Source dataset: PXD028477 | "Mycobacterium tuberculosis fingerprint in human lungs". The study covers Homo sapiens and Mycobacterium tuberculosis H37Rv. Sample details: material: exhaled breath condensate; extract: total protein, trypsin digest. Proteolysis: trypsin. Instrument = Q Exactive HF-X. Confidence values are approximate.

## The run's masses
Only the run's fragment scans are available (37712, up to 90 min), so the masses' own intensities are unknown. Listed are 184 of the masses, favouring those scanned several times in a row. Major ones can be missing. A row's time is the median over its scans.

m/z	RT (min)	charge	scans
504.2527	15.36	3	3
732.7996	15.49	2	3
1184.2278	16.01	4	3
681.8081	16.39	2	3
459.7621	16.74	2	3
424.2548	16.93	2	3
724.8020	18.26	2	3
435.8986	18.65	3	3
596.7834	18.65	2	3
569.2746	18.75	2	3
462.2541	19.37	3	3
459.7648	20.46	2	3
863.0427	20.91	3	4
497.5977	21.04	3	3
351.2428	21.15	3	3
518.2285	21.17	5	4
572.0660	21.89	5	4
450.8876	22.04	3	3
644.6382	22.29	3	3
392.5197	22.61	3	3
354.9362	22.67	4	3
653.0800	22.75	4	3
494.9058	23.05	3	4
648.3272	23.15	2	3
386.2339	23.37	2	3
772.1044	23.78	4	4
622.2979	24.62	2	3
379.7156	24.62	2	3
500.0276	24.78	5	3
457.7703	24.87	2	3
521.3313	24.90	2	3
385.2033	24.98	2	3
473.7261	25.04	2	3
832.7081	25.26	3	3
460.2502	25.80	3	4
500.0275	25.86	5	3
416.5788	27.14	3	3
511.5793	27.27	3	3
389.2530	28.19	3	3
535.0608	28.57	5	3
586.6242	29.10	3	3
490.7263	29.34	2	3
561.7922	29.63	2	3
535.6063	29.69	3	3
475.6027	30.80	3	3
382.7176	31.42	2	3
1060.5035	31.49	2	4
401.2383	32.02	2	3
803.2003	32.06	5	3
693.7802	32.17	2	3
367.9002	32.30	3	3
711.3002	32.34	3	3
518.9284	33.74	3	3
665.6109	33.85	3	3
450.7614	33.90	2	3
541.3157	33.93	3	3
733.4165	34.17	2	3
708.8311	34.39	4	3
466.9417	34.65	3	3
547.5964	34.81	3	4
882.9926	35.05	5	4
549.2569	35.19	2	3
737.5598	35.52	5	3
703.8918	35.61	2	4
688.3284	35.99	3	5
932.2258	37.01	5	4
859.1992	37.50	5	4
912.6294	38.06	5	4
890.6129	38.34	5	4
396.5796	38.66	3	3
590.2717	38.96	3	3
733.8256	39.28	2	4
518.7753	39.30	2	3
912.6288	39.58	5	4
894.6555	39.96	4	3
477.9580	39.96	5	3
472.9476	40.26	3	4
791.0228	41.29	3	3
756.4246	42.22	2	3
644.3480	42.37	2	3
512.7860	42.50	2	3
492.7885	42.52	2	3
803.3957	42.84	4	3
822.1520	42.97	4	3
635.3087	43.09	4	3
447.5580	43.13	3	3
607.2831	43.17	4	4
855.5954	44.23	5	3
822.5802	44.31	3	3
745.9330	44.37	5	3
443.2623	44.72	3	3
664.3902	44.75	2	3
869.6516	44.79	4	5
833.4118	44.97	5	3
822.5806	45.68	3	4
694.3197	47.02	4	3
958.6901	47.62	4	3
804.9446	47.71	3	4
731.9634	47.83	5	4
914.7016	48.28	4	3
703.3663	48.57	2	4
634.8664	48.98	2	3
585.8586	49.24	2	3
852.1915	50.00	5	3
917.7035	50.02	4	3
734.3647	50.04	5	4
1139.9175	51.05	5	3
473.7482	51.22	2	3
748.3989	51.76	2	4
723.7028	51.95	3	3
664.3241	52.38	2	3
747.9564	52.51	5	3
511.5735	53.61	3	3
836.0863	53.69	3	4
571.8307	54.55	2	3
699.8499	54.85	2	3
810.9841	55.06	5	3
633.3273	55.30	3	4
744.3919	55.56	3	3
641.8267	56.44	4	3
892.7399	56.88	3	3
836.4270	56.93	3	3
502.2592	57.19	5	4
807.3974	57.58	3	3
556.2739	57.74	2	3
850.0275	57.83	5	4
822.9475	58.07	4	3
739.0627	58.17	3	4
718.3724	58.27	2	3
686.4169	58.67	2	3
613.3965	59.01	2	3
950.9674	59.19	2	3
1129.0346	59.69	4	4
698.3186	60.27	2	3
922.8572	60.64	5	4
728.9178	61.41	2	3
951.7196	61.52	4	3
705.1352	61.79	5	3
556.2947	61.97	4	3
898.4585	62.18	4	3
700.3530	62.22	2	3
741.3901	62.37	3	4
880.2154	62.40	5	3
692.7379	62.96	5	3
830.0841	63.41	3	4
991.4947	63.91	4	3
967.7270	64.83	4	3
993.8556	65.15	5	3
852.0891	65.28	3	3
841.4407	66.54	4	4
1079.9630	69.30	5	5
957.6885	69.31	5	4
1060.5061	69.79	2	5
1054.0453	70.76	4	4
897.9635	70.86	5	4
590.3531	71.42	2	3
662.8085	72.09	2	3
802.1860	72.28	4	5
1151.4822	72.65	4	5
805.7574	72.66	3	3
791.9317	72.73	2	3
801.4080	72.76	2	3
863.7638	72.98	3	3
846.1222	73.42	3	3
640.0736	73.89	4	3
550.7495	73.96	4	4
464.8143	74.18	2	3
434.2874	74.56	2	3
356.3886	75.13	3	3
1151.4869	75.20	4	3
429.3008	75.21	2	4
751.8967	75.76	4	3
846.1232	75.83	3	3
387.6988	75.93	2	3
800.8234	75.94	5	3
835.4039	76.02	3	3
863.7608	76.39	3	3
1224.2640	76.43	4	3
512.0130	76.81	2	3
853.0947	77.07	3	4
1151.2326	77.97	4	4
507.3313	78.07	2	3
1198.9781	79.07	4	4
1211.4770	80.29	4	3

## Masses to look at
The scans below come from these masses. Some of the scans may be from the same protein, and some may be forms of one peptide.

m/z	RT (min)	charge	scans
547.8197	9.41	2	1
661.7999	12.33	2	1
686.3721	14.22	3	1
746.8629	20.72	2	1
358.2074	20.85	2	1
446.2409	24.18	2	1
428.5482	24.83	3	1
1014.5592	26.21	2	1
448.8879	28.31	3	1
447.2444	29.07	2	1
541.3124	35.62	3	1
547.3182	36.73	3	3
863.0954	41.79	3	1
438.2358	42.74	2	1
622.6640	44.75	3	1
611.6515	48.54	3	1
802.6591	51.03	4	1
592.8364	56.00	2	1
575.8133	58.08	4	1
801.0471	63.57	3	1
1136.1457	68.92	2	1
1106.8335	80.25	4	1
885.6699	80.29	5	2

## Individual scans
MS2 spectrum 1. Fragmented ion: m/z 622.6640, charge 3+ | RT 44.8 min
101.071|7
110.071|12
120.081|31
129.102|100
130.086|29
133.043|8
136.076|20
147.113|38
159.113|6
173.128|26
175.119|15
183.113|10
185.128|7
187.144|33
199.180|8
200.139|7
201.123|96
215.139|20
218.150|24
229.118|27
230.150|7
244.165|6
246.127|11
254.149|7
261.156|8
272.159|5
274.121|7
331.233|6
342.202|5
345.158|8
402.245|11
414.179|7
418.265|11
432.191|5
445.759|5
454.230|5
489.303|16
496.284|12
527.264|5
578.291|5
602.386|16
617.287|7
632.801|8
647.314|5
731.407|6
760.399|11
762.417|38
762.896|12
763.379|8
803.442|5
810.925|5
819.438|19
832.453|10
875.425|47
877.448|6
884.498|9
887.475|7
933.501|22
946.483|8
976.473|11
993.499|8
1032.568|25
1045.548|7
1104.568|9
Top candidate: DLLFRDDTKC(cam)LASIAK (99%)
Peak labels:
- 147.113: y1
- 218.150: y2
- 331.233: y3
- 418.265: y4
- 489.303: y5
- 602.386: y6
- 762.417: y7
- 445.759: y8++
- 496.284: y9++
- 762.896: y13++
- 819.438: y14++
- 229.118: b2
- 342.202: b3
- 760.399: b6
- 875.425: b7
- 976.473: b8
- 1104.568: b9
- 632.801: b10++
- 129.102: y1-H2O
- 130.086: y1-NH3
- 200.139: y2-H2O
- 810.925: y14-NH3++
- 201.123: a2
- 185.128: int. LA
- 230.150: int. TK
- 246.127: int. C(cam)L-CO
- 254.149: int. LAS-H2O
- 272.159: int. LAS
- 274.121: int. C(cam)L
- 345.158: int. C(cam)LA
- 432.191: int. C(cam)LAS
- 120.081: imm F
- 133.043: imm C(cam)

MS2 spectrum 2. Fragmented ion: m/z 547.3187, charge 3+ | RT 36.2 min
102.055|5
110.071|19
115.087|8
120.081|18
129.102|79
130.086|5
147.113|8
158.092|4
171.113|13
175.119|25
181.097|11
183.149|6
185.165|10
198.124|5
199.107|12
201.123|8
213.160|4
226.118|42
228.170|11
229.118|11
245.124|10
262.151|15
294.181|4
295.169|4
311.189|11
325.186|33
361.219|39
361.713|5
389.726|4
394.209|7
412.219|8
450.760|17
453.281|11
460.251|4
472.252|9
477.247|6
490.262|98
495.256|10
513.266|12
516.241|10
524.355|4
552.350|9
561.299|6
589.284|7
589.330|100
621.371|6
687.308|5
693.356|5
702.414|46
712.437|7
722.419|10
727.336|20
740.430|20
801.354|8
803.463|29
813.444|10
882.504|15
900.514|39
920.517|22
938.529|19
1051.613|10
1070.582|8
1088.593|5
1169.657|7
Top candidate: KVPQVSTPTLVEVSR (99%)
Source protein: Albumin (ALB, P02768)
Peak labels:
- 175.119: y1
- 262.151: y2
- 361.219: y3
- 490.262: y4
- 589.330: y5
- 295.169: y5++
- 702.414: y6
- 803.463: y7
- 900.514: y8
- 450.760: y8++
- 1088.593: y10
- 228.170: b2
- 453.281: b4
- 552.350: b5
- 740.430: b7
- 938.529: b9
- 1051.613: b10
- 158.092: y1-NH3
- 245.124: y2-NH3
- 472.252: y4-H2O
- 882.504: y8-H2O
- 1070.582: y10-H2O
- 1169.657: y11-H2O
- 621.371: b6-H2O
- 311.189: b6-H2O++
- 722.419: b7-H2O
- 361.713: b7-H2O++
- 920.517: b9-H2O
- 524.355: a5
- 712.437: a7
- 171.113: int. TP-CO
- 181.097: int. TP-H2O
- 185.165: int. LV-CO
- 198.124: int. PQ-CO
- 199.107: int. TP
- 201.123: int. VE-CO
- 213.160: int. LV
- 226.118: int. PQ
- 229.118: int. VE
- 325.186: int. VPQ
- 412.219: int. PQVS
- 513.266: int. PQVST
- 102.055: imm E

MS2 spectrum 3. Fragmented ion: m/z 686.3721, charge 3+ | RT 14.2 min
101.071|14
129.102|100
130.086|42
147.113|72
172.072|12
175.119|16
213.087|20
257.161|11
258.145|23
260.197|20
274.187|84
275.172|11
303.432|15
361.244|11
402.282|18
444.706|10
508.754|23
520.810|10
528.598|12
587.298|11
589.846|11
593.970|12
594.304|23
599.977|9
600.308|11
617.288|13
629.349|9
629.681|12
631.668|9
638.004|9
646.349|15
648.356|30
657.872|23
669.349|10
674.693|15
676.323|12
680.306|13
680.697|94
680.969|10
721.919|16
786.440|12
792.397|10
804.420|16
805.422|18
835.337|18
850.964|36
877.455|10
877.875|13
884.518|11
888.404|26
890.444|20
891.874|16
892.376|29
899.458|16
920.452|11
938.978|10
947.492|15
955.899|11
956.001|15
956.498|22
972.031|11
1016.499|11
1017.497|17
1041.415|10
Top candidate: NGGKEEKHHRPGQQITLK (99%)
Peak labels:
- 147.113: y1
- 260.197: y2
- 361.244: y3
- 884.518: y8
- 520.810: y9++
- 657.872: y11++
- 721.919: y12++
- 786.440: y13++
- 850.964: y14++
- 629.349: y16+++
- 972.031: y17++
- 648.356: y17+++
- 172.072: b2
- 1017.497: b9
- 587.298: b10++
- 792.397: b14++
- 899.458: b16++
- 956.001: b17++
- 129.102: y1-H2O
- 130.086: y1-NH3
- 890.444: b16-H2O++
- 947.492: b17-NH3++
- 680.697: precursor-NH3+++
- 101.071: imm Q
- 629.681: y16+++ 13C
- 956.498: b17++ 13C

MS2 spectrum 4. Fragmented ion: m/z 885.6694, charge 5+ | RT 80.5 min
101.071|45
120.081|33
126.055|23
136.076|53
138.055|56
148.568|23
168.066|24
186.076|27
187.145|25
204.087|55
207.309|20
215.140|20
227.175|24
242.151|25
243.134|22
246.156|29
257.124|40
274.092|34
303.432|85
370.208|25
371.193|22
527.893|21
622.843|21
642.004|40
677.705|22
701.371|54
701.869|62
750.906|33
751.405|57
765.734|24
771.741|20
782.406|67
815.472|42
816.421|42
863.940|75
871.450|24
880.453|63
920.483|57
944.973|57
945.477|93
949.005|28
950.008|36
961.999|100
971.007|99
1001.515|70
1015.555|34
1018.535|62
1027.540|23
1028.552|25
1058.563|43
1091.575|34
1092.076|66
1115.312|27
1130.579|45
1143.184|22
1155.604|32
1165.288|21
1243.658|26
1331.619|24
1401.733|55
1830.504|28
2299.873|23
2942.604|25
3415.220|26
Top candidate: YIFHSFIERLWAYLTIQQLLEQMVSALDAEKQALEAR (99%)
Peak labels:
- 246.156: y2
- 815.472: y7
- 1015.555: y9
- 1130.579: y10
- 1243.658: y11
- 1401.733: y13
- 701.371: y13++
- 750.906: y14++
- 816.421: y15++
- 880.453: y16++
- 944.973: y17++
- 1001.515: y18++
- 782.406: b12++
- 863.940: b13++
- 920.483: b14++
- 971.007: b15++
- 1027.540: b16++
- 1091.575: b17++
- 1155.604: b18++
- 871.450: y16-H2O++
- 961.999: b15-H2O++
- 1018.535: b16-H2O++
- 187.145: int. LT-CO
- 215.140: int. LT
- 227.175: int. LL
- 242.151: int. IQ
- 243.134: int. IE
- 257.124: int. QQ
- 370.208: int. IQQ
- 371.193: int. LEQ
- 101.071: imm Q
- 120.081: imm F
- 136.076: imm Y
- 701.869: y13++ 13C
- 751.405: y14++ 13C
- 945.477: y17++ 13C
- 1092.076: b17++ 13C

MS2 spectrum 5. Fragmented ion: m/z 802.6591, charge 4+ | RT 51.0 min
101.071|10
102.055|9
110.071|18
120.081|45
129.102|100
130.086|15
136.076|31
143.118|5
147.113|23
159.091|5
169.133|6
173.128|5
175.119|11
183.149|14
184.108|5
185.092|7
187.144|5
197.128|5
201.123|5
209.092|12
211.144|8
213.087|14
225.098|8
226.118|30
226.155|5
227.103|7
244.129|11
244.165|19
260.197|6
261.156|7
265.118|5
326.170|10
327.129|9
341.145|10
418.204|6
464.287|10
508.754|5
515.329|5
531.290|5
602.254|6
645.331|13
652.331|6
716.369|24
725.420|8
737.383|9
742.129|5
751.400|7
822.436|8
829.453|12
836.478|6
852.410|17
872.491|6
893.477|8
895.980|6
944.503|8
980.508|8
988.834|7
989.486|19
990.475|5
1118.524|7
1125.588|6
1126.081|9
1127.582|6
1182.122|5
Top candidate: DKPDNFQLFQSPHGKDLLFKDSADGFLK (90%)
Peak labels:
- 147.113: y1
- 260.197: y2
- 464.287: y4
- 737.383: y7
- 852.410: y8
- 980.508: y9
- 1127.582: y10
- 895.980: y16++
- 944.503: y17++
- 1125.588: y20++
- 1182.122: y21++
- 988.834: y26+++
- 244.129: b2
- 129.102: y1-H2O
- 130.086: y1-NH3
- 226.118: b2-H2O
- 227.103: b2-NH3
- 327.129: int. PDN
- 602.254: int. PDNFQ
- 101.071: imm Q
- 110.071: imm H
- 120.081: imm F
- 1126.081: y20++ 13C

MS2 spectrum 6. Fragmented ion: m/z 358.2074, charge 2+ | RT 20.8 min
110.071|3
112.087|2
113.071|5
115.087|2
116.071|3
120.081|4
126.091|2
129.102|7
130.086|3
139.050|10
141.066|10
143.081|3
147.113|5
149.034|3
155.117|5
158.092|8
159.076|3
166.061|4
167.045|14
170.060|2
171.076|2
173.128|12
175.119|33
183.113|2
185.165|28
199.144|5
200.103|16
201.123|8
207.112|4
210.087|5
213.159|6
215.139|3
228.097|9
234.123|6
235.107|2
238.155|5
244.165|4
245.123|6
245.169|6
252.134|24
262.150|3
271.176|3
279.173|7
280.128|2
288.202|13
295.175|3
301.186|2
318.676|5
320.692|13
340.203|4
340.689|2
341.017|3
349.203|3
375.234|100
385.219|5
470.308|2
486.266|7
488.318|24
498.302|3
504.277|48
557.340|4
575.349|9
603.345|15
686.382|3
Top candidate: GTS(-h2o)LSIR (50%) / GT(-h2o)SLSIR (40%)
The doubt is over which residue is modified.
Peak labels (first sequence):
- 175.119: y1
- 288.202: y2
- 375.234: y3
- 488.318: y4
- 557.340: y5
- 279.173: y5++
- 159.076: b2
- 228.097: b3
- 158.092: y1-NH3
- 271.176: y2-NH3
- 470.308: y4-H2O
- 320.692: y6-H2O++
- 141.066: b2-H2O
- 210.087: b3-H2O
- 200.103: a3
- 349.203: precursor-H2O++
- 143.081: int. TS(-h2o)-CO
- 155.117: int. S(-h2o)L-CO
- 171.076: int. TS(-h2o)
- 173.128: int. LS-CO
- 183.113: int. S(-h2o)L
- 201.123: int. LS
- 112.087: imm R-NH3

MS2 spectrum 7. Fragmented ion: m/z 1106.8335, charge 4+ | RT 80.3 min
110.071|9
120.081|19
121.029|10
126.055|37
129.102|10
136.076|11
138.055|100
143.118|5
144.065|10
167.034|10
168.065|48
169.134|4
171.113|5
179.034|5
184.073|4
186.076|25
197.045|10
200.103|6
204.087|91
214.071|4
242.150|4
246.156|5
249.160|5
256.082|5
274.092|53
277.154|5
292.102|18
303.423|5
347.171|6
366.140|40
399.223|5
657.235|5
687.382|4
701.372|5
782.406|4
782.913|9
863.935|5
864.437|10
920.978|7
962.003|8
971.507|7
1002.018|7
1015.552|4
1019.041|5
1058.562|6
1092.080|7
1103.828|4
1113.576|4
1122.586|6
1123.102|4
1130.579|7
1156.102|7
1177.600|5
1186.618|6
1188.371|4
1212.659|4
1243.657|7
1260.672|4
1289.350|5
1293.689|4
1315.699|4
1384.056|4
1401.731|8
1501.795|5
Same neutral mass as scan 4, in a different charge state and at about the same time. The peaks in common include scan 4's b12++, b13++, y2, y9, y10, y11, y13 and y13++.
Top candidate: YIFHSFIERLWAYLTIQQLLEQMVSALDAEKQALEAR (90%)
Peak labels:
- 246.156: y2
- 687.382: y6
- 1015.552: y9
- 1130.579: y10
- 1243.657: y11
- 1401.731: y13
- 701.372: y13++
- 277.154: b2
- 782.406: b12++
- 863.935: b13++
- 1289.350: b32+++
- 1113.576: y20-NH3++
- 1177.600: y21-NH3++
- 962.003: b15-H2O++
- 1019.041: b16-NH3++
- 249.160: a2
- 110.071: imm H
- 120.081: imm F
- 136.076: imm Y

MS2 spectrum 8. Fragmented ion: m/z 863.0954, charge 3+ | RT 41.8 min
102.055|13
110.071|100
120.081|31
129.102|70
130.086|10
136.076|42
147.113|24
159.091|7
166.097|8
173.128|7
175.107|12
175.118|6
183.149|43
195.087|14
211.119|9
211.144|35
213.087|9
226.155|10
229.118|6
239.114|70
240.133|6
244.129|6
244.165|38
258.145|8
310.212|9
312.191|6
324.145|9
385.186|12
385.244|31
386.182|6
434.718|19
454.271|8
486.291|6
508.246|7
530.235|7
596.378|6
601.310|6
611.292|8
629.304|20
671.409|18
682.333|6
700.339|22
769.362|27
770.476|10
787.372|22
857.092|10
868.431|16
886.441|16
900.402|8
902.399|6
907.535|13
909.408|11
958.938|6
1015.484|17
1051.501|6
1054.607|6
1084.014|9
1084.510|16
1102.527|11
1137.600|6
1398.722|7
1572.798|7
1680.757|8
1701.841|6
Top candidate: HTFSGVASVESSSGEAFHVGKTPIVG (99%)
Peak labels:
- 175.107: y2
- 385.244: y4
- 486.291: y5
- 671.409: y7
- 770.476: y8
- 907.535: y9
- 454.271: y9++
- 1054.607: y10
- 1572.798: y16
- 1701.841: y17
- 239.114: b2
- 386.182: b3
- 530.235: b5
- 629.304: b6
- 700.339: b7
- 787.372: b8
- 886.441: b9
- 1015.484: b10
- 508.246: b10++
- 1680.757: b17
- 909.408: b18++
- 958.938: b19++
- 1051.501: b21++
- 596.378: y6-H2O
- 611.292: b6-H2O
- 682.333: b7-H2O
- 769.362: b8-H2O
- 385.186: b8-H2O++
- 868.431: b9-H2O
- 434.718: b9-H2O++
- 1084.510: b11-H2O
- 900.402: b18-H2O++
- 211.119: a2
- 601.310: a6
- 857.092: precursor-H2O+++
- 183.149: int. PI-CO
- 211.144: int. PI
- 229.118: int. VE
- 240.133: int. VAS-H2O
- 244.129: int. SGV
- 258.145: int. VAS
- 310.212: int. PIV
- 312.191: int. TPI
- 102.055: imm E
- 110.071: imm H
- 120.081: imm F

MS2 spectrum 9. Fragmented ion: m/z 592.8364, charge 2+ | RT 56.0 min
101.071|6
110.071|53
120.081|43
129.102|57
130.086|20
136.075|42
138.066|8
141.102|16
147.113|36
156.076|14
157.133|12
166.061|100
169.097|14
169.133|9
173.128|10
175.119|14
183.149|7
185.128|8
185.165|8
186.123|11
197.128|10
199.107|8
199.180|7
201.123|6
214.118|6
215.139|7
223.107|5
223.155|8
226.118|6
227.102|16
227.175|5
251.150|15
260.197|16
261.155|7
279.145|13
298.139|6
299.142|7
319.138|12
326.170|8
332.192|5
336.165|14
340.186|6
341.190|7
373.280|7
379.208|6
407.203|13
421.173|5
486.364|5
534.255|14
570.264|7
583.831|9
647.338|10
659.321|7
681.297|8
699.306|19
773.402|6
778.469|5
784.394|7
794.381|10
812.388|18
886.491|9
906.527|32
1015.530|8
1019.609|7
Top candidate: (fo)-HLGAYELLLK (90%)
Peak labels:
- 147.113: y1
- 260.197: y2
- 373.280: y3
- 486.364: y4
- 778.469: y6
- 906.527: y8
- 1019.609: y9
- 166.061: b1
- 279.145: b2
- 336.165: b3
- 407.203: b4
- 570.264: b5
- 699.306: b6
- 812.388: b7
- 129.102: y1-H2O
- 130.086: y1-NH3
- 681.297: b6-H2O
- 794.381: b7-H2O
- 138.066: a1
- 251.150: a2
- 379.208: a4
- 784.394: a7
- 583.831: precursor-H2O++
- 199.180: int. LL-CO
- 227.175: int. LL
- 421.173: int. GAYE
- 110.071: imm H
- 136.075: imm Y

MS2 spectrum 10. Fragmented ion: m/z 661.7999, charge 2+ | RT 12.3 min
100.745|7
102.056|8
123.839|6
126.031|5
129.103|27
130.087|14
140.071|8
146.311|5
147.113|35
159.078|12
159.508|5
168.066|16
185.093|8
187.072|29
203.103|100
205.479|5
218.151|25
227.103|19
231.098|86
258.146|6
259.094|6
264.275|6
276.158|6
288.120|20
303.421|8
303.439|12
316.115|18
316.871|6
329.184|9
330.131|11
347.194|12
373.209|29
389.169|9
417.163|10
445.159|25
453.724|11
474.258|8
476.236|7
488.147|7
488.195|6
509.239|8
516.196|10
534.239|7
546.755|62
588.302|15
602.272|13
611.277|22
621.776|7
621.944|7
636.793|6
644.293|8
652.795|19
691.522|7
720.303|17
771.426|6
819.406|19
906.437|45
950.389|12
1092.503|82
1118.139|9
Top candidate: TEGESCKNTPEK (99%)
Peak labels:
- 147.113: y1
- 276.158: y2
- 373.209: y3
- 474.258: y4
- 588.302: y5
- 819.406: y7
- 906.437: y8
- 453.724: y8++
- 1092.503: y10
- 546.755: y10++
- 611.277: y11++
- 231.098: b2
- 288.120: b3
- 417.163: b4
- 950.389: b9
- 129.103: y1-H2O
- 130.087: y1-NH3
- 258.146: y2-H2O
- 509.239: y9-H2O++
- 602.272: y11-H2O++
- 203.103: a2
- 389.169: a4
- 652.795: precursor-H2O++
- 159.078: int. EG-CO
- 187.072: int. EG
- 227.103: int. PE
- 316.115: int. EGE
- 102.056: imm E

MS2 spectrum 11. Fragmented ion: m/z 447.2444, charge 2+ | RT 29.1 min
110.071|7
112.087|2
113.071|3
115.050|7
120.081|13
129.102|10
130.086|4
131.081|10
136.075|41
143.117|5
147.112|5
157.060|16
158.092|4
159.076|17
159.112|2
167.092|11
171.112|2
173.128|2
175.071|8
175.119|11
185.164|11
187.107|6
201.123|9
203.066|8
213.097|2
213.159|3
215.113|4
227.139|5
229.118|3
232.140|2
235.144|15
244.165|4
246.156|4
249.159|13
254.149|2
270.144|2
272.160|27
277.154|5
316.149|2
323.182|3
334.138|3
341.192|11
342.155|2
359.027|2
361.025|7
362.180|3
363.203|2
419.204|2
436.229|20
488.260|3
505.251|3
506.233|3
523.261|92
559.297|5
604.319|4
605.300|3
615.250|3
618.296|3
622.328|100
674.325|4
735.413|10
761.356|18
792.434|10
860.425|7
Top candidate: TGIVSGFGR (99%)
Peak labels:
- 175.119: y1
- 232.140: y2
- 436.229: y4
- 523.261: y5
- 622.328: y6
- 735.413: y7
- 792.434: y8
- 159.076: b2
- 272.160: b3
- 158.092: y1-NH3
- 215.113: y2-NH3
- 362.180: y3-NH3
- 419.204: y4-NH3
- 505.251: y5-H2O
- 506.233: y5-NH3
- 604.319: y6-H2O
- 605.300: y6-NH3
- 254.149: b3-H2O
- 131.081: a2
- 244.165: a3
- 143.117: int. GI-CO
- 159.112: int. VS-CO
- 171.112: int. GI
- 185.164: int. IV-CO
- 187.107: int. VS
- 213.159: int. IV
- 112.087: imm R-NH3
- 120.081: imm F

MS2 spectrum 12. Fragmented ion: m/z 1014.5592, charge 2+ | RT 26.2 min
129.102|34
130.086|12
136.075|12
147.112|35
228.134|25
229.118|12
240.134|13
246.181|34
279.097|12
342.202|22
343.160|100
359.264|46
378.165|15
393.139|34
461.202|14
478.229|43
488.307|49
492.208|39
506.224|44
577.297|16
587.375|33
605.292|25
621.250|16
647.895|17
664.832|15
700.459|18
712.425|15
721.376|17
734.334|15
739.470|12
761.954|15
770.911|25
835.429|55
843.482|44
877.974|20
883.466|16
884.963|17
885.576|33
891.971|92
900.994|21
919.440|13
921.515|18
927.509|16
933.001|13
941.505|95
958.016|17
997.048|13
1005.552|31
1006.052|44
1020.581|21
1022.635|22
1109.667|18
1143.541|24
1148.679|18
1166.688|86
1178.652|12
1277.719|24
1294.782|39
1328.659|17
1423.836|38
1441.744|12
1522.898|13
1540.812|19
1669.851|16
Top candidate: INDYVEKGSHGKIVELVK (99%)
Peak labels:
- 147.112: y1
- 246.181: y2
- 359.264: y3
- 488.307: y4
- 587.375: y5
- 700.459: y6
- 885.576: y8
- 1022.635: y9
- 1109.667: y10
- 1166.688: y11
- 1294.782: y12
- 647.895: y12++
- 1423.836: y13
- 1522.898: y14
- 761.954: y14++
- 843.482: y15++
- 900.994: y16++
- 958.016: y17++
- 228.134: b2
- 343.160: b3
- 506.224: b4
- 605.292: b5
- 734.334: b6
- 1143.541: b10
- 1328.659: b12
- 664.832: b12++
- 1441.744: b13
- 721.376: b13++
- 1540.812: b14
- 770.911: b14++
- 1669.851: b15
- 835.429: b15++
- 891.971: b16++
- 941.505: b17++
- 129.102: y1-H2O
- 130.086: y1-NH3
- 1148.679: y11-H2O
- 883.466: b16-NH3++
- 933.001: b17-NH3++
- 478.229: a4
- 577.297: a5
- 1005.552: precursor-H2O++
- 1006.052: precursor-NH3++
- 229.118: int. VE
- 279.097: int. DY
- 342.202: int. IVE
- 378.165: int. DYV
- 393.139: int. NDY
- 492.208: int. NDYV
- 136.075: imm Y

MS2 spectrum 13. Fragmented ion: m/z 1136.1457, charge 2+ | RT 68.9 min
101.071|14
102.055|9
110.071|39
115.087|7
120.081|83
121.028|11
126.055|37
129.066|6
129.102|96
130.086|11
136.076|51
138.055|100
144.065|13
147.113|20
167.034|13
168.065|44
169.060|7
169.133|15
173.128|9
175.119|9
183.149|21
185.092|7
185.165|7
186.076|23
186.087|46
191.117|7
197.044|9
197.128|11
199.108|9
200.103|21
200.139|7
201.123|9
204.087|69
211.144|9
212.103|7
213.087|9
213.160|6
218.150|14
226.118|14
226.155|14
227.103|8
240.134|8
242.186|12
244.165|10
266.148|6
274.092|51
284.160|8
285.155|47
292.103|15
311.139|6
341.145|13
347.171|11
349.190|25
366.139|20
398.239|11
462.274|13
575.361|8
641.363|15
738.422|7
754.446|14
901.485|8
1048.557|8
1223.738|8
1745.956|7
Top candidate: GQVLKDLKELVFYYLIMAK (99%)
Peak labels:
- 147.113: y1
- 218.150: y2
- 349.190: y3
- 462.274: y4
- 575.361: y5
- 738.422: y6
- 901.485: y7
- 1048.557: y8
- 1745.956: y14
- 186.087: b2
- 285.155: b3
- 398.239: b4
- 641.363: b6
- 754.446: b7
- 1223.738: b11
- 129.102: y1-H2O
- 130.086: y1-NH3
- 200.139: y2-H2O
- 201.123: y2-NH3
- 169.060: b2-NH3
- 101.071: imm Q
- 102.055: imm E
- 120.081: imm F
- 136.076: imm Y

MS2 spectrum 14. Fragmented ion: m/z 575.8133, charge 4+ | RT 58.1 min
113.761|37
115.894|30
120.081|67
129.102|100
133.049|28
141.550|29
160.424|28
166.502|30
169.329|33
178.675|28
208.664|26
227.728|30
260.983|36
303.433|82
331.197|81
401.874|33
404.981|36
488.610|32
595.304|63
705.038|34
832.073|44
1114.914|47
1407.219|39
Top candidate: unassigned

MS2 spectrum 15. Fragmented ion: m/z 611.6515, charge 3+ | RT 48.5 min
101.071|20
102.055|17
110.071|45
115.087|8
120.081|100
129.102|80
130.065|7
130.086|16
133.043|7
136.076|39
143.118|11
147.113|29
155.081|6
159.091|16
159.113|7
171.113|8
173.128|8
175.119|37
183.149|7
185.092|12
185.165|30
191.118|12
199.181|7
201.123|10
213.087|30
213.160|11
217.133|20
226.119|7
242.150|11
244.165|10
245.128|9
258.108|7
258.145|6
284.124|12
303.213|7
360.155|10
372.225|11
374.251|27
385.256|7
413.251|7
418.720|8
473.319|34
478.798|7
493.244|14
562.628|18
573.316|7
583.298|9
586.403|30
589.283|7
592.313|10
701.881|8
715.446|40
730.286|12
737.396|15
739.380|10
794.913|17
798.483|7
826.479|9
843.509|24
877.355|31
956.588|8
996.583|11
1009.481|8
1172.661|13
Top candidate: FPDATETDLQELVAKR (99%)
Peak labels:
- 175.119: y1
- 303.213: y2
- 374.251: y3
- 473.319: y4
- 586.403: y5
- 715.446: y6
- 843.509: y7
- 956.588: y8
- 478.798: y8++
- 1172.661: y10
- 701.881: y12++
- 737.396: y13++
- 794.913: y14++
- 562.628: y15+++
- 245.128: b2
- 360.155: b3
- 877.355: b8
- 826.479: y7-NH3
- 413.251: y7-H2O++
- 217.133: a2
- 143.118: int. VA-CO
- 171.113: int. VA
- 185.092: int. PD-CO
- 185.165: int. LV-CO
- 213.087: int. PD
- 213.160: int. LV
- 242.150: int. LQ
- 258.108: int. QE
- 284.124: int. PDA
- 101.071: imm Q
- 102.055: imm E
- 120.081: imm F

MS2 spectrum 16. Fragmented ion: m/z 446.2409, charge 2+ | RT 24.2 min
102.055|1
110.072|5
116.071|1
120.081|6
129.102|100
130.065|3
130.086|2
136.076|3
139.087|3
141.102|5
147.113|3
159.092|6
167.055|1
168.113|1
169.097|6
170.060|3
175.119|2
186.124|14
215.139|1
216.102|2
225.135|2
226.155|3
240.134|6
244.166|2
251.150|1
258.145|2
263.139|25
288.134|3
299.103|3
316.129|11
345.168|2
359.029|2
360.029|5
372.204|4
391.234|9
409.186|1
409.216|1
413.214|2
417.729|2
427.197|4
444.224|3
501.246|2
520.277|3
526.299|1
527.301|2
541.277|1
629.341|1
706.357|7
Top candidate: GKWEKPF (98%)
Peak labels:
- 263.139: y2
- 391.234: y3
- 520.277: y4
- 706.357: y5
- 417.729: y6++
- 186.124: b2
- 372.204: b3
- 501.246: b4
- 629.341: b5
- 345.168: y5-NH3++
- 409.216: y6-NH3++
- 168.113: b2-H2O
- 169.097: b2-NH3
- 444.224: int. KWE
- 541.277: int. WEKP
- 102.055: imm E
- 120.081: imm F
- 159.092: imm W

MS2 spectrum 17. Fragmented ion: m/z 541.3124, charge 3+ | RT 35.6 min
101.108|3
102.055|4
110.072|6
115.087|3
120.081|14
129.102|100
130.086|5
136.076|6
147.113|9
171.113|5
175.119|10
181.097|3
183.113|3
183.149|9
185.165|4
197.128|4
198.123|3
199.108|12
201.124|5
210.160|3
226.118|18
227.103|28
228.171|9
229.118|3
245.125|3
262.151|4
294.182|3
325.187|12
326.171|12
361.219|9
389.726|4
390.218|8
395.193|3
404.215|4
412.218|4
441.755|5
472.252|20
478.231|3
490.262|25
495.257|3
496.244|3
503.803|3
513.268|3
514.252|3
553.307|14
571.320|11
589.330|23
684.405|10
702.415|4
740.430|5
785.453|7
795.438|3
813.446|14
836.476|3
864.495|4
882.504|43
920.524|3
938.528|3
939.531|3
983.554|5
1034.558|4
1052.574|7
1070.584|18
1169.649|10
Top candidate: unidentified

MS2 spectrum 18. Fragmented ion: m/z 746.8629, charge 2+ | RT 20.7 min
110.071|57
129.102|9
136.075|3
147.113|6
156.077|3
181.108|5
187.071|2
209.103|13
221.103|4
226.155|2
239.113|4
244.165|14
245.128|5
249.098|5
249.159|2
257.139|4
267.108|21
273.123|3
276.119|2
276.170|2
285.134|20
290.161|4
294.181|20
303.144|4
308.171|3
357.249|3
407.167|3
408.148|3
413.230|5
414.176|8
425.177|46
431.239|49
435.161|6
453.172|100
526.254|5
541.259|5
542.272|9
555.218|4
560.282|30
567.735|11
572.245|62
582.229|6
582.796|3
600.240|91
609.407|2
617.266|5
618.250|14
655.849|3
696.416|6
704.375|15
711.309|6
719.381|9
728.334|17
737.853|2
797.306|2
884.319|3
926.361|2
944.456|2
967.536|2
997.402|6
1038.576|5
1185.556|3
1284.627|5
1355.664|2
Top candidate: HAVEGDC(cam)DIHVLK (90%)
Peak labels:
- 147.113: y1
- 609.407: y5
- 1185.556: y10
- 1284.627: y11
- 1355.664: y12
- 209.103: b2
- 308.171: b3
- 884.319: b8
- 997.402: b9
- 567.735: b10++
- 617.266: b11++
- 129.102: y1-H2O
- 290.161: b3-H2O
- 181.108: a2
- 737.853: precursor-H2O++
- 110.071: imm H

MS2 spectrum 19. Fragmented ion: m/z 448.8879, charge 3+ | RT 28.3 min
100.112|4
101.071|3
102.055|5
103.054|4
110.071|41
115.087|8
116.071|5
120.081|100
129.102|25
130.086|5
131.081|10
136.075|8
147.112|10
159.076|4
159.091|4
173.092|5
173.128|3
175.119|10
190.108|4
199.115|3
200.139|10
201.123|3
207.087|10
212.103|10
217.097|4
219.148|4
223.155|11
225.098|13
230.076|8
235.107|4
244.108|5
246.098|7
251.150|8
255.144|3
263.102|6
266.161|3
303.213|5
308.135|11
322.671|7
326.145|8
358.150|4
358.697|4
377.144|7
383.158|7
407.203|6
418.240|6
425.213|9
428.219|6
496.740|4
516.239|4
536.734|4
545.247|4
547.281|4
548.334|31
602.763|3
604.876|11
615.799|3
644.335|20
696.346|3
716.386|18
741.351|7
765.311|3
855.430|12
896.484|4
Top candidate: FDNLPNPEDRK (99%)
Peak labels:
- 147.112: y1
- 303.213: y2
- 418.240: y3
- 547.281: y4
- 644.335: y5
- 322.671: y5++
- 855.430: y7
- 428.219: y7++
- 263.102: b2
- 377.144: b3
- 129.102: y1-H2O
- 130.086: y1-NH3
- 741.351: y6-NH3
- 235.107: a2
- 102.055: imm E
- 120.081: imm F

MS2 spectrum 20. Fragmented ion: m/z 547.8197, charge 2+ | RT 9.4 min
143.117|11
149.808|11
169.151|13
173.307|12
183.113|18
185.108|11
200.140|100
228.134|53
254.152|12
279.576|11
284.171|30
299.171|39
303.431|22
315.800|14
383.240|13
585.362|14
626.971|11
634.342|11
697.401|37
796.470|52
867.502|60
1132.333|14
Top candidate: NLAVSQVVHK (99%)
Source protein: Alpha-1-antichymotrypsin (SERPINA3, P01011)
Peak labels:
- 284.171: y2
- 383.240: y3
- 697.401: y6
- 796.470: y7
- 867.502: y8
- 228.134: b2
- 299.171: b3
- 200.140: a2

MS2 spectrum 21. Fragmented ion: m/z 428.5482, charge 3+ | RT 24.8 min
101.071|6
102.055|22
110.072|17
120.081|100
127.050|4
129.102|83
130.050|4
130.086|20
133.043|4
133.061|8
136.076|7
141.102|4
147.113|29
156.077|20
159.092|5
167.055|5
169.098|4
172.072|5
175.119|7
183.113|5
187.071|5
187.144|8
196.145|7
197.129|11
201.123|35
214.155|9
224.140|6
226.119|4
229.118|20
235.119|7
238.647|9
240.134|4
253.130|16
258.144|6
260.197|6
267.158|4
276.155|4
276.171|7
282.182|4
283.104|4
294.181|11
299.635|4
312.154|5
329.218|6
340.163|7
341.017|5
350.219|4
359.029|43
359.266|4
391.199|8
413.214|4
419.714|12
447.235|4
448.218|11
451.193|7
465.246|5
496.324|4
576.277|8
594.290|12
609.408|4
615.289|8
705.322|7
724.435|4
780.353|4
Top candidate: unassigned

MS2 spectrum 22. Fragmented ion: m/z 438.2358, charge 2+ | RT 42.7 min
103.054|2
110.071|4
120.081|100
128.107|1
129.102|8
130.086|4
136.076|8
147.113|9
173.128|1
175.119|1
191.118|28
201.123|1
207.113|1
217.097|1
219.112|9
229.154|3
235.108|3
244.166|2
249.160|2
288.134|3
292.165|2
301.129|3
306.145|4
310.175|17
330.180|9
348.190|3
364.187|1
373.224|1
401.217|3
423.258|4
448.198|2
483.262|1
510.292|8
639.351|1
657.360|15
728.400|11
Top candidate: FAFSLYK (99%)
Source protein: Alpha-1-antichymotrypsin (SERPINA3, P01011) (or a close relative)
Peak labels:
- 147.113: y1
- 310.175: y2
- 423.258: y3
- 510.292: y4
- 657.360: y5
- 728.400: y6
- 219.112: b2
- 129.102: y1-H2O
- 130.086: y1-NH3
- 292.165: y2-H2O
- 639.351: y5-H2O
- 191.118: a2
- 173.128: int. SL-CO
- 201.123: int. SL
- 207.113: int. FS-CO
- 217.097: int. FS-H2O
- 235.108: int. FS
- 288.134: int. AFS-H2O
- 306.145: int. AFS
- 330.180: int. FSL-H2O
- 348.190: int. FSL
- 364.187: int. SLY
- 120.081: imm F
- 136.076: imm Y

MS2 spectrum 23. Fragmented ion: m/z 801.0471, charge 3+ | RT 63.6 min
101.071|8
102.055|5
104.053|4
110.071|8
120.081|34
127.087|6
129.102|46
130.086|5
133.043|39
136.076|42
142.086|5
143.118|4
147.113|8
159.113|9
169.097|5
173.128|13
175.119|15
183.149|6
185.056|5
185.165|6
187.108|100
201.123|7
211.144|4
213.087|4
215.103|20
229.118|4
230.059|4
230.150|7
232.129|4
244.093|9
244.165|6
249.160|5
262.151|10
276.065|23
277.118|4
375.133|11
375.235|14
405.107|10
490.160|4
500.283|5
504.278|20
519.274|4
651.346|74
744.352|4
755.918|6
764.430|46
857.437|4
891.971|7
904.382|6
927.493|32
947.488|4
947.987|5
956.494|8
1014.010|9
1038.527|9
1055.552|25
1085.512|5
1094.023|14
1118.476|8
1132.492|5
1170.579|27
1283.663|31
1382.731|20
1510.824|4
Top candidate: DVC(cam)DEGNTKVLDQYIFELSR (99%)
Peak labels:
- 175.119: y1
- 262.151: y2
- 375.235: y3
- 504.278: y4
- 651.346: y5
- 764.430: y6
- 927.493: y7
- 1055.552: y8
- 1170.579: y9
- 1283.663: y10
- 1382.731: y11
- 1510.824: y12
- 755.918: y12++
- 891.971: y15++
- 956.494: y16++
- 1014.010: y17++
- 1094.023: y18++
- 215.103: b2
- 375.133: b3
- 490.160: b4
- 1118.476: b10
- 1038.527: y8-NH3
- 519.274: y8-H2O++
- 947.488: y16-H2O++
- 947.987: y16-NH3++
- 1085.512: y18-NH3++
- 187.108: a2
- 173.128: int. LS-CO
- 201.123: int. LS
- 229.118: int. LD
- 230.150: int. TK
- 244.093: int. DQ
- 276.065: int. C(cam)D
- 277.118: int. FE
- 405.107: int. C(cam)DE
- 101.071: imm Q
- 102.055: imm E
- 120.081: imm F
- 133.043: imm C(cam)
- 136.076: imm Y

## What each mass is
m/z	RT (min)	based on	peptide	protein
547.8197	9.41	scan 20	NLAVSQVVHK	SERPINA3
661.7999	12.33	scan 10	TEGESCKNTPEK	-
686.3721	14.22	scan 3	NGGKEEKHHRPGQQITLK	-
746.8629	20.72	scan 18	HAVEGDC(cam)DIHVLK	-
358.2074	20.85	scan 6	GTS(-h2o)LSIR (site uncertain)	-
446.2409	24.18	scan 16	GKWEKPF	-
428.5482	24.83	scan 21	unlabelled	-
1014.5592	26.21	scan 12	INDYVEKGSHGKIVELVK	-
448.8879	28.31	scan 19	FDNLPNPEDRK	-
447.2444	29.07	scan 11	TGIVSGFGR	-
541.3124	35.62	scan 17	unlabelled	-
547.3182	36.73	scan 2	KVPQVSTPTLVEVSR	ALB
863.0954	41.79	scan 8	HTFSGVASVESSSGEAFHVGKTPIVG	-
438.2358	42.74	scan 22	FAFSLYK	SERPINA3 (or a close relative)
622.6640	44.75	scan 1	DLLFRDDTKC(cam)LASIAK	-
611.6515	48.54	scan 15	FPDATETDLQELVAKR	-
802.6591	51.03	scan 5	DKPDNFQLFQSPHGKDLLFKDSADGFLK	-
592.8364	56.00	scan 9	(fo)-HLGAYELLLK	-
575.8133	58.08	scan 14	unlabelled	-
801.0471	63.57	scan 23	DVC(cam)DEGNTKVLDQYIFELSR	-
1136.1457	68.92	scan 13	GQVLKDLKELVFYYLIMAK	-
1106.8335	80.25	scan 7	YIFHSFIERLWAYLTIQQLLEQMVSALDAEKQALEAR	-
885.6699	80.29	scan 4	YIFHSFIERLWAYLTIQQLLEQMVSALDAEKQALEAR	-

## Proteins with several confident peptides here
- Scans 20 and 22: 2 peptides of Alpha-1-antichymotrypsin (SERPINA3, P01011). These scans cover residues 56-62 and 351-360 of its 423 residues. 1 of the peptides could also come from a close relative.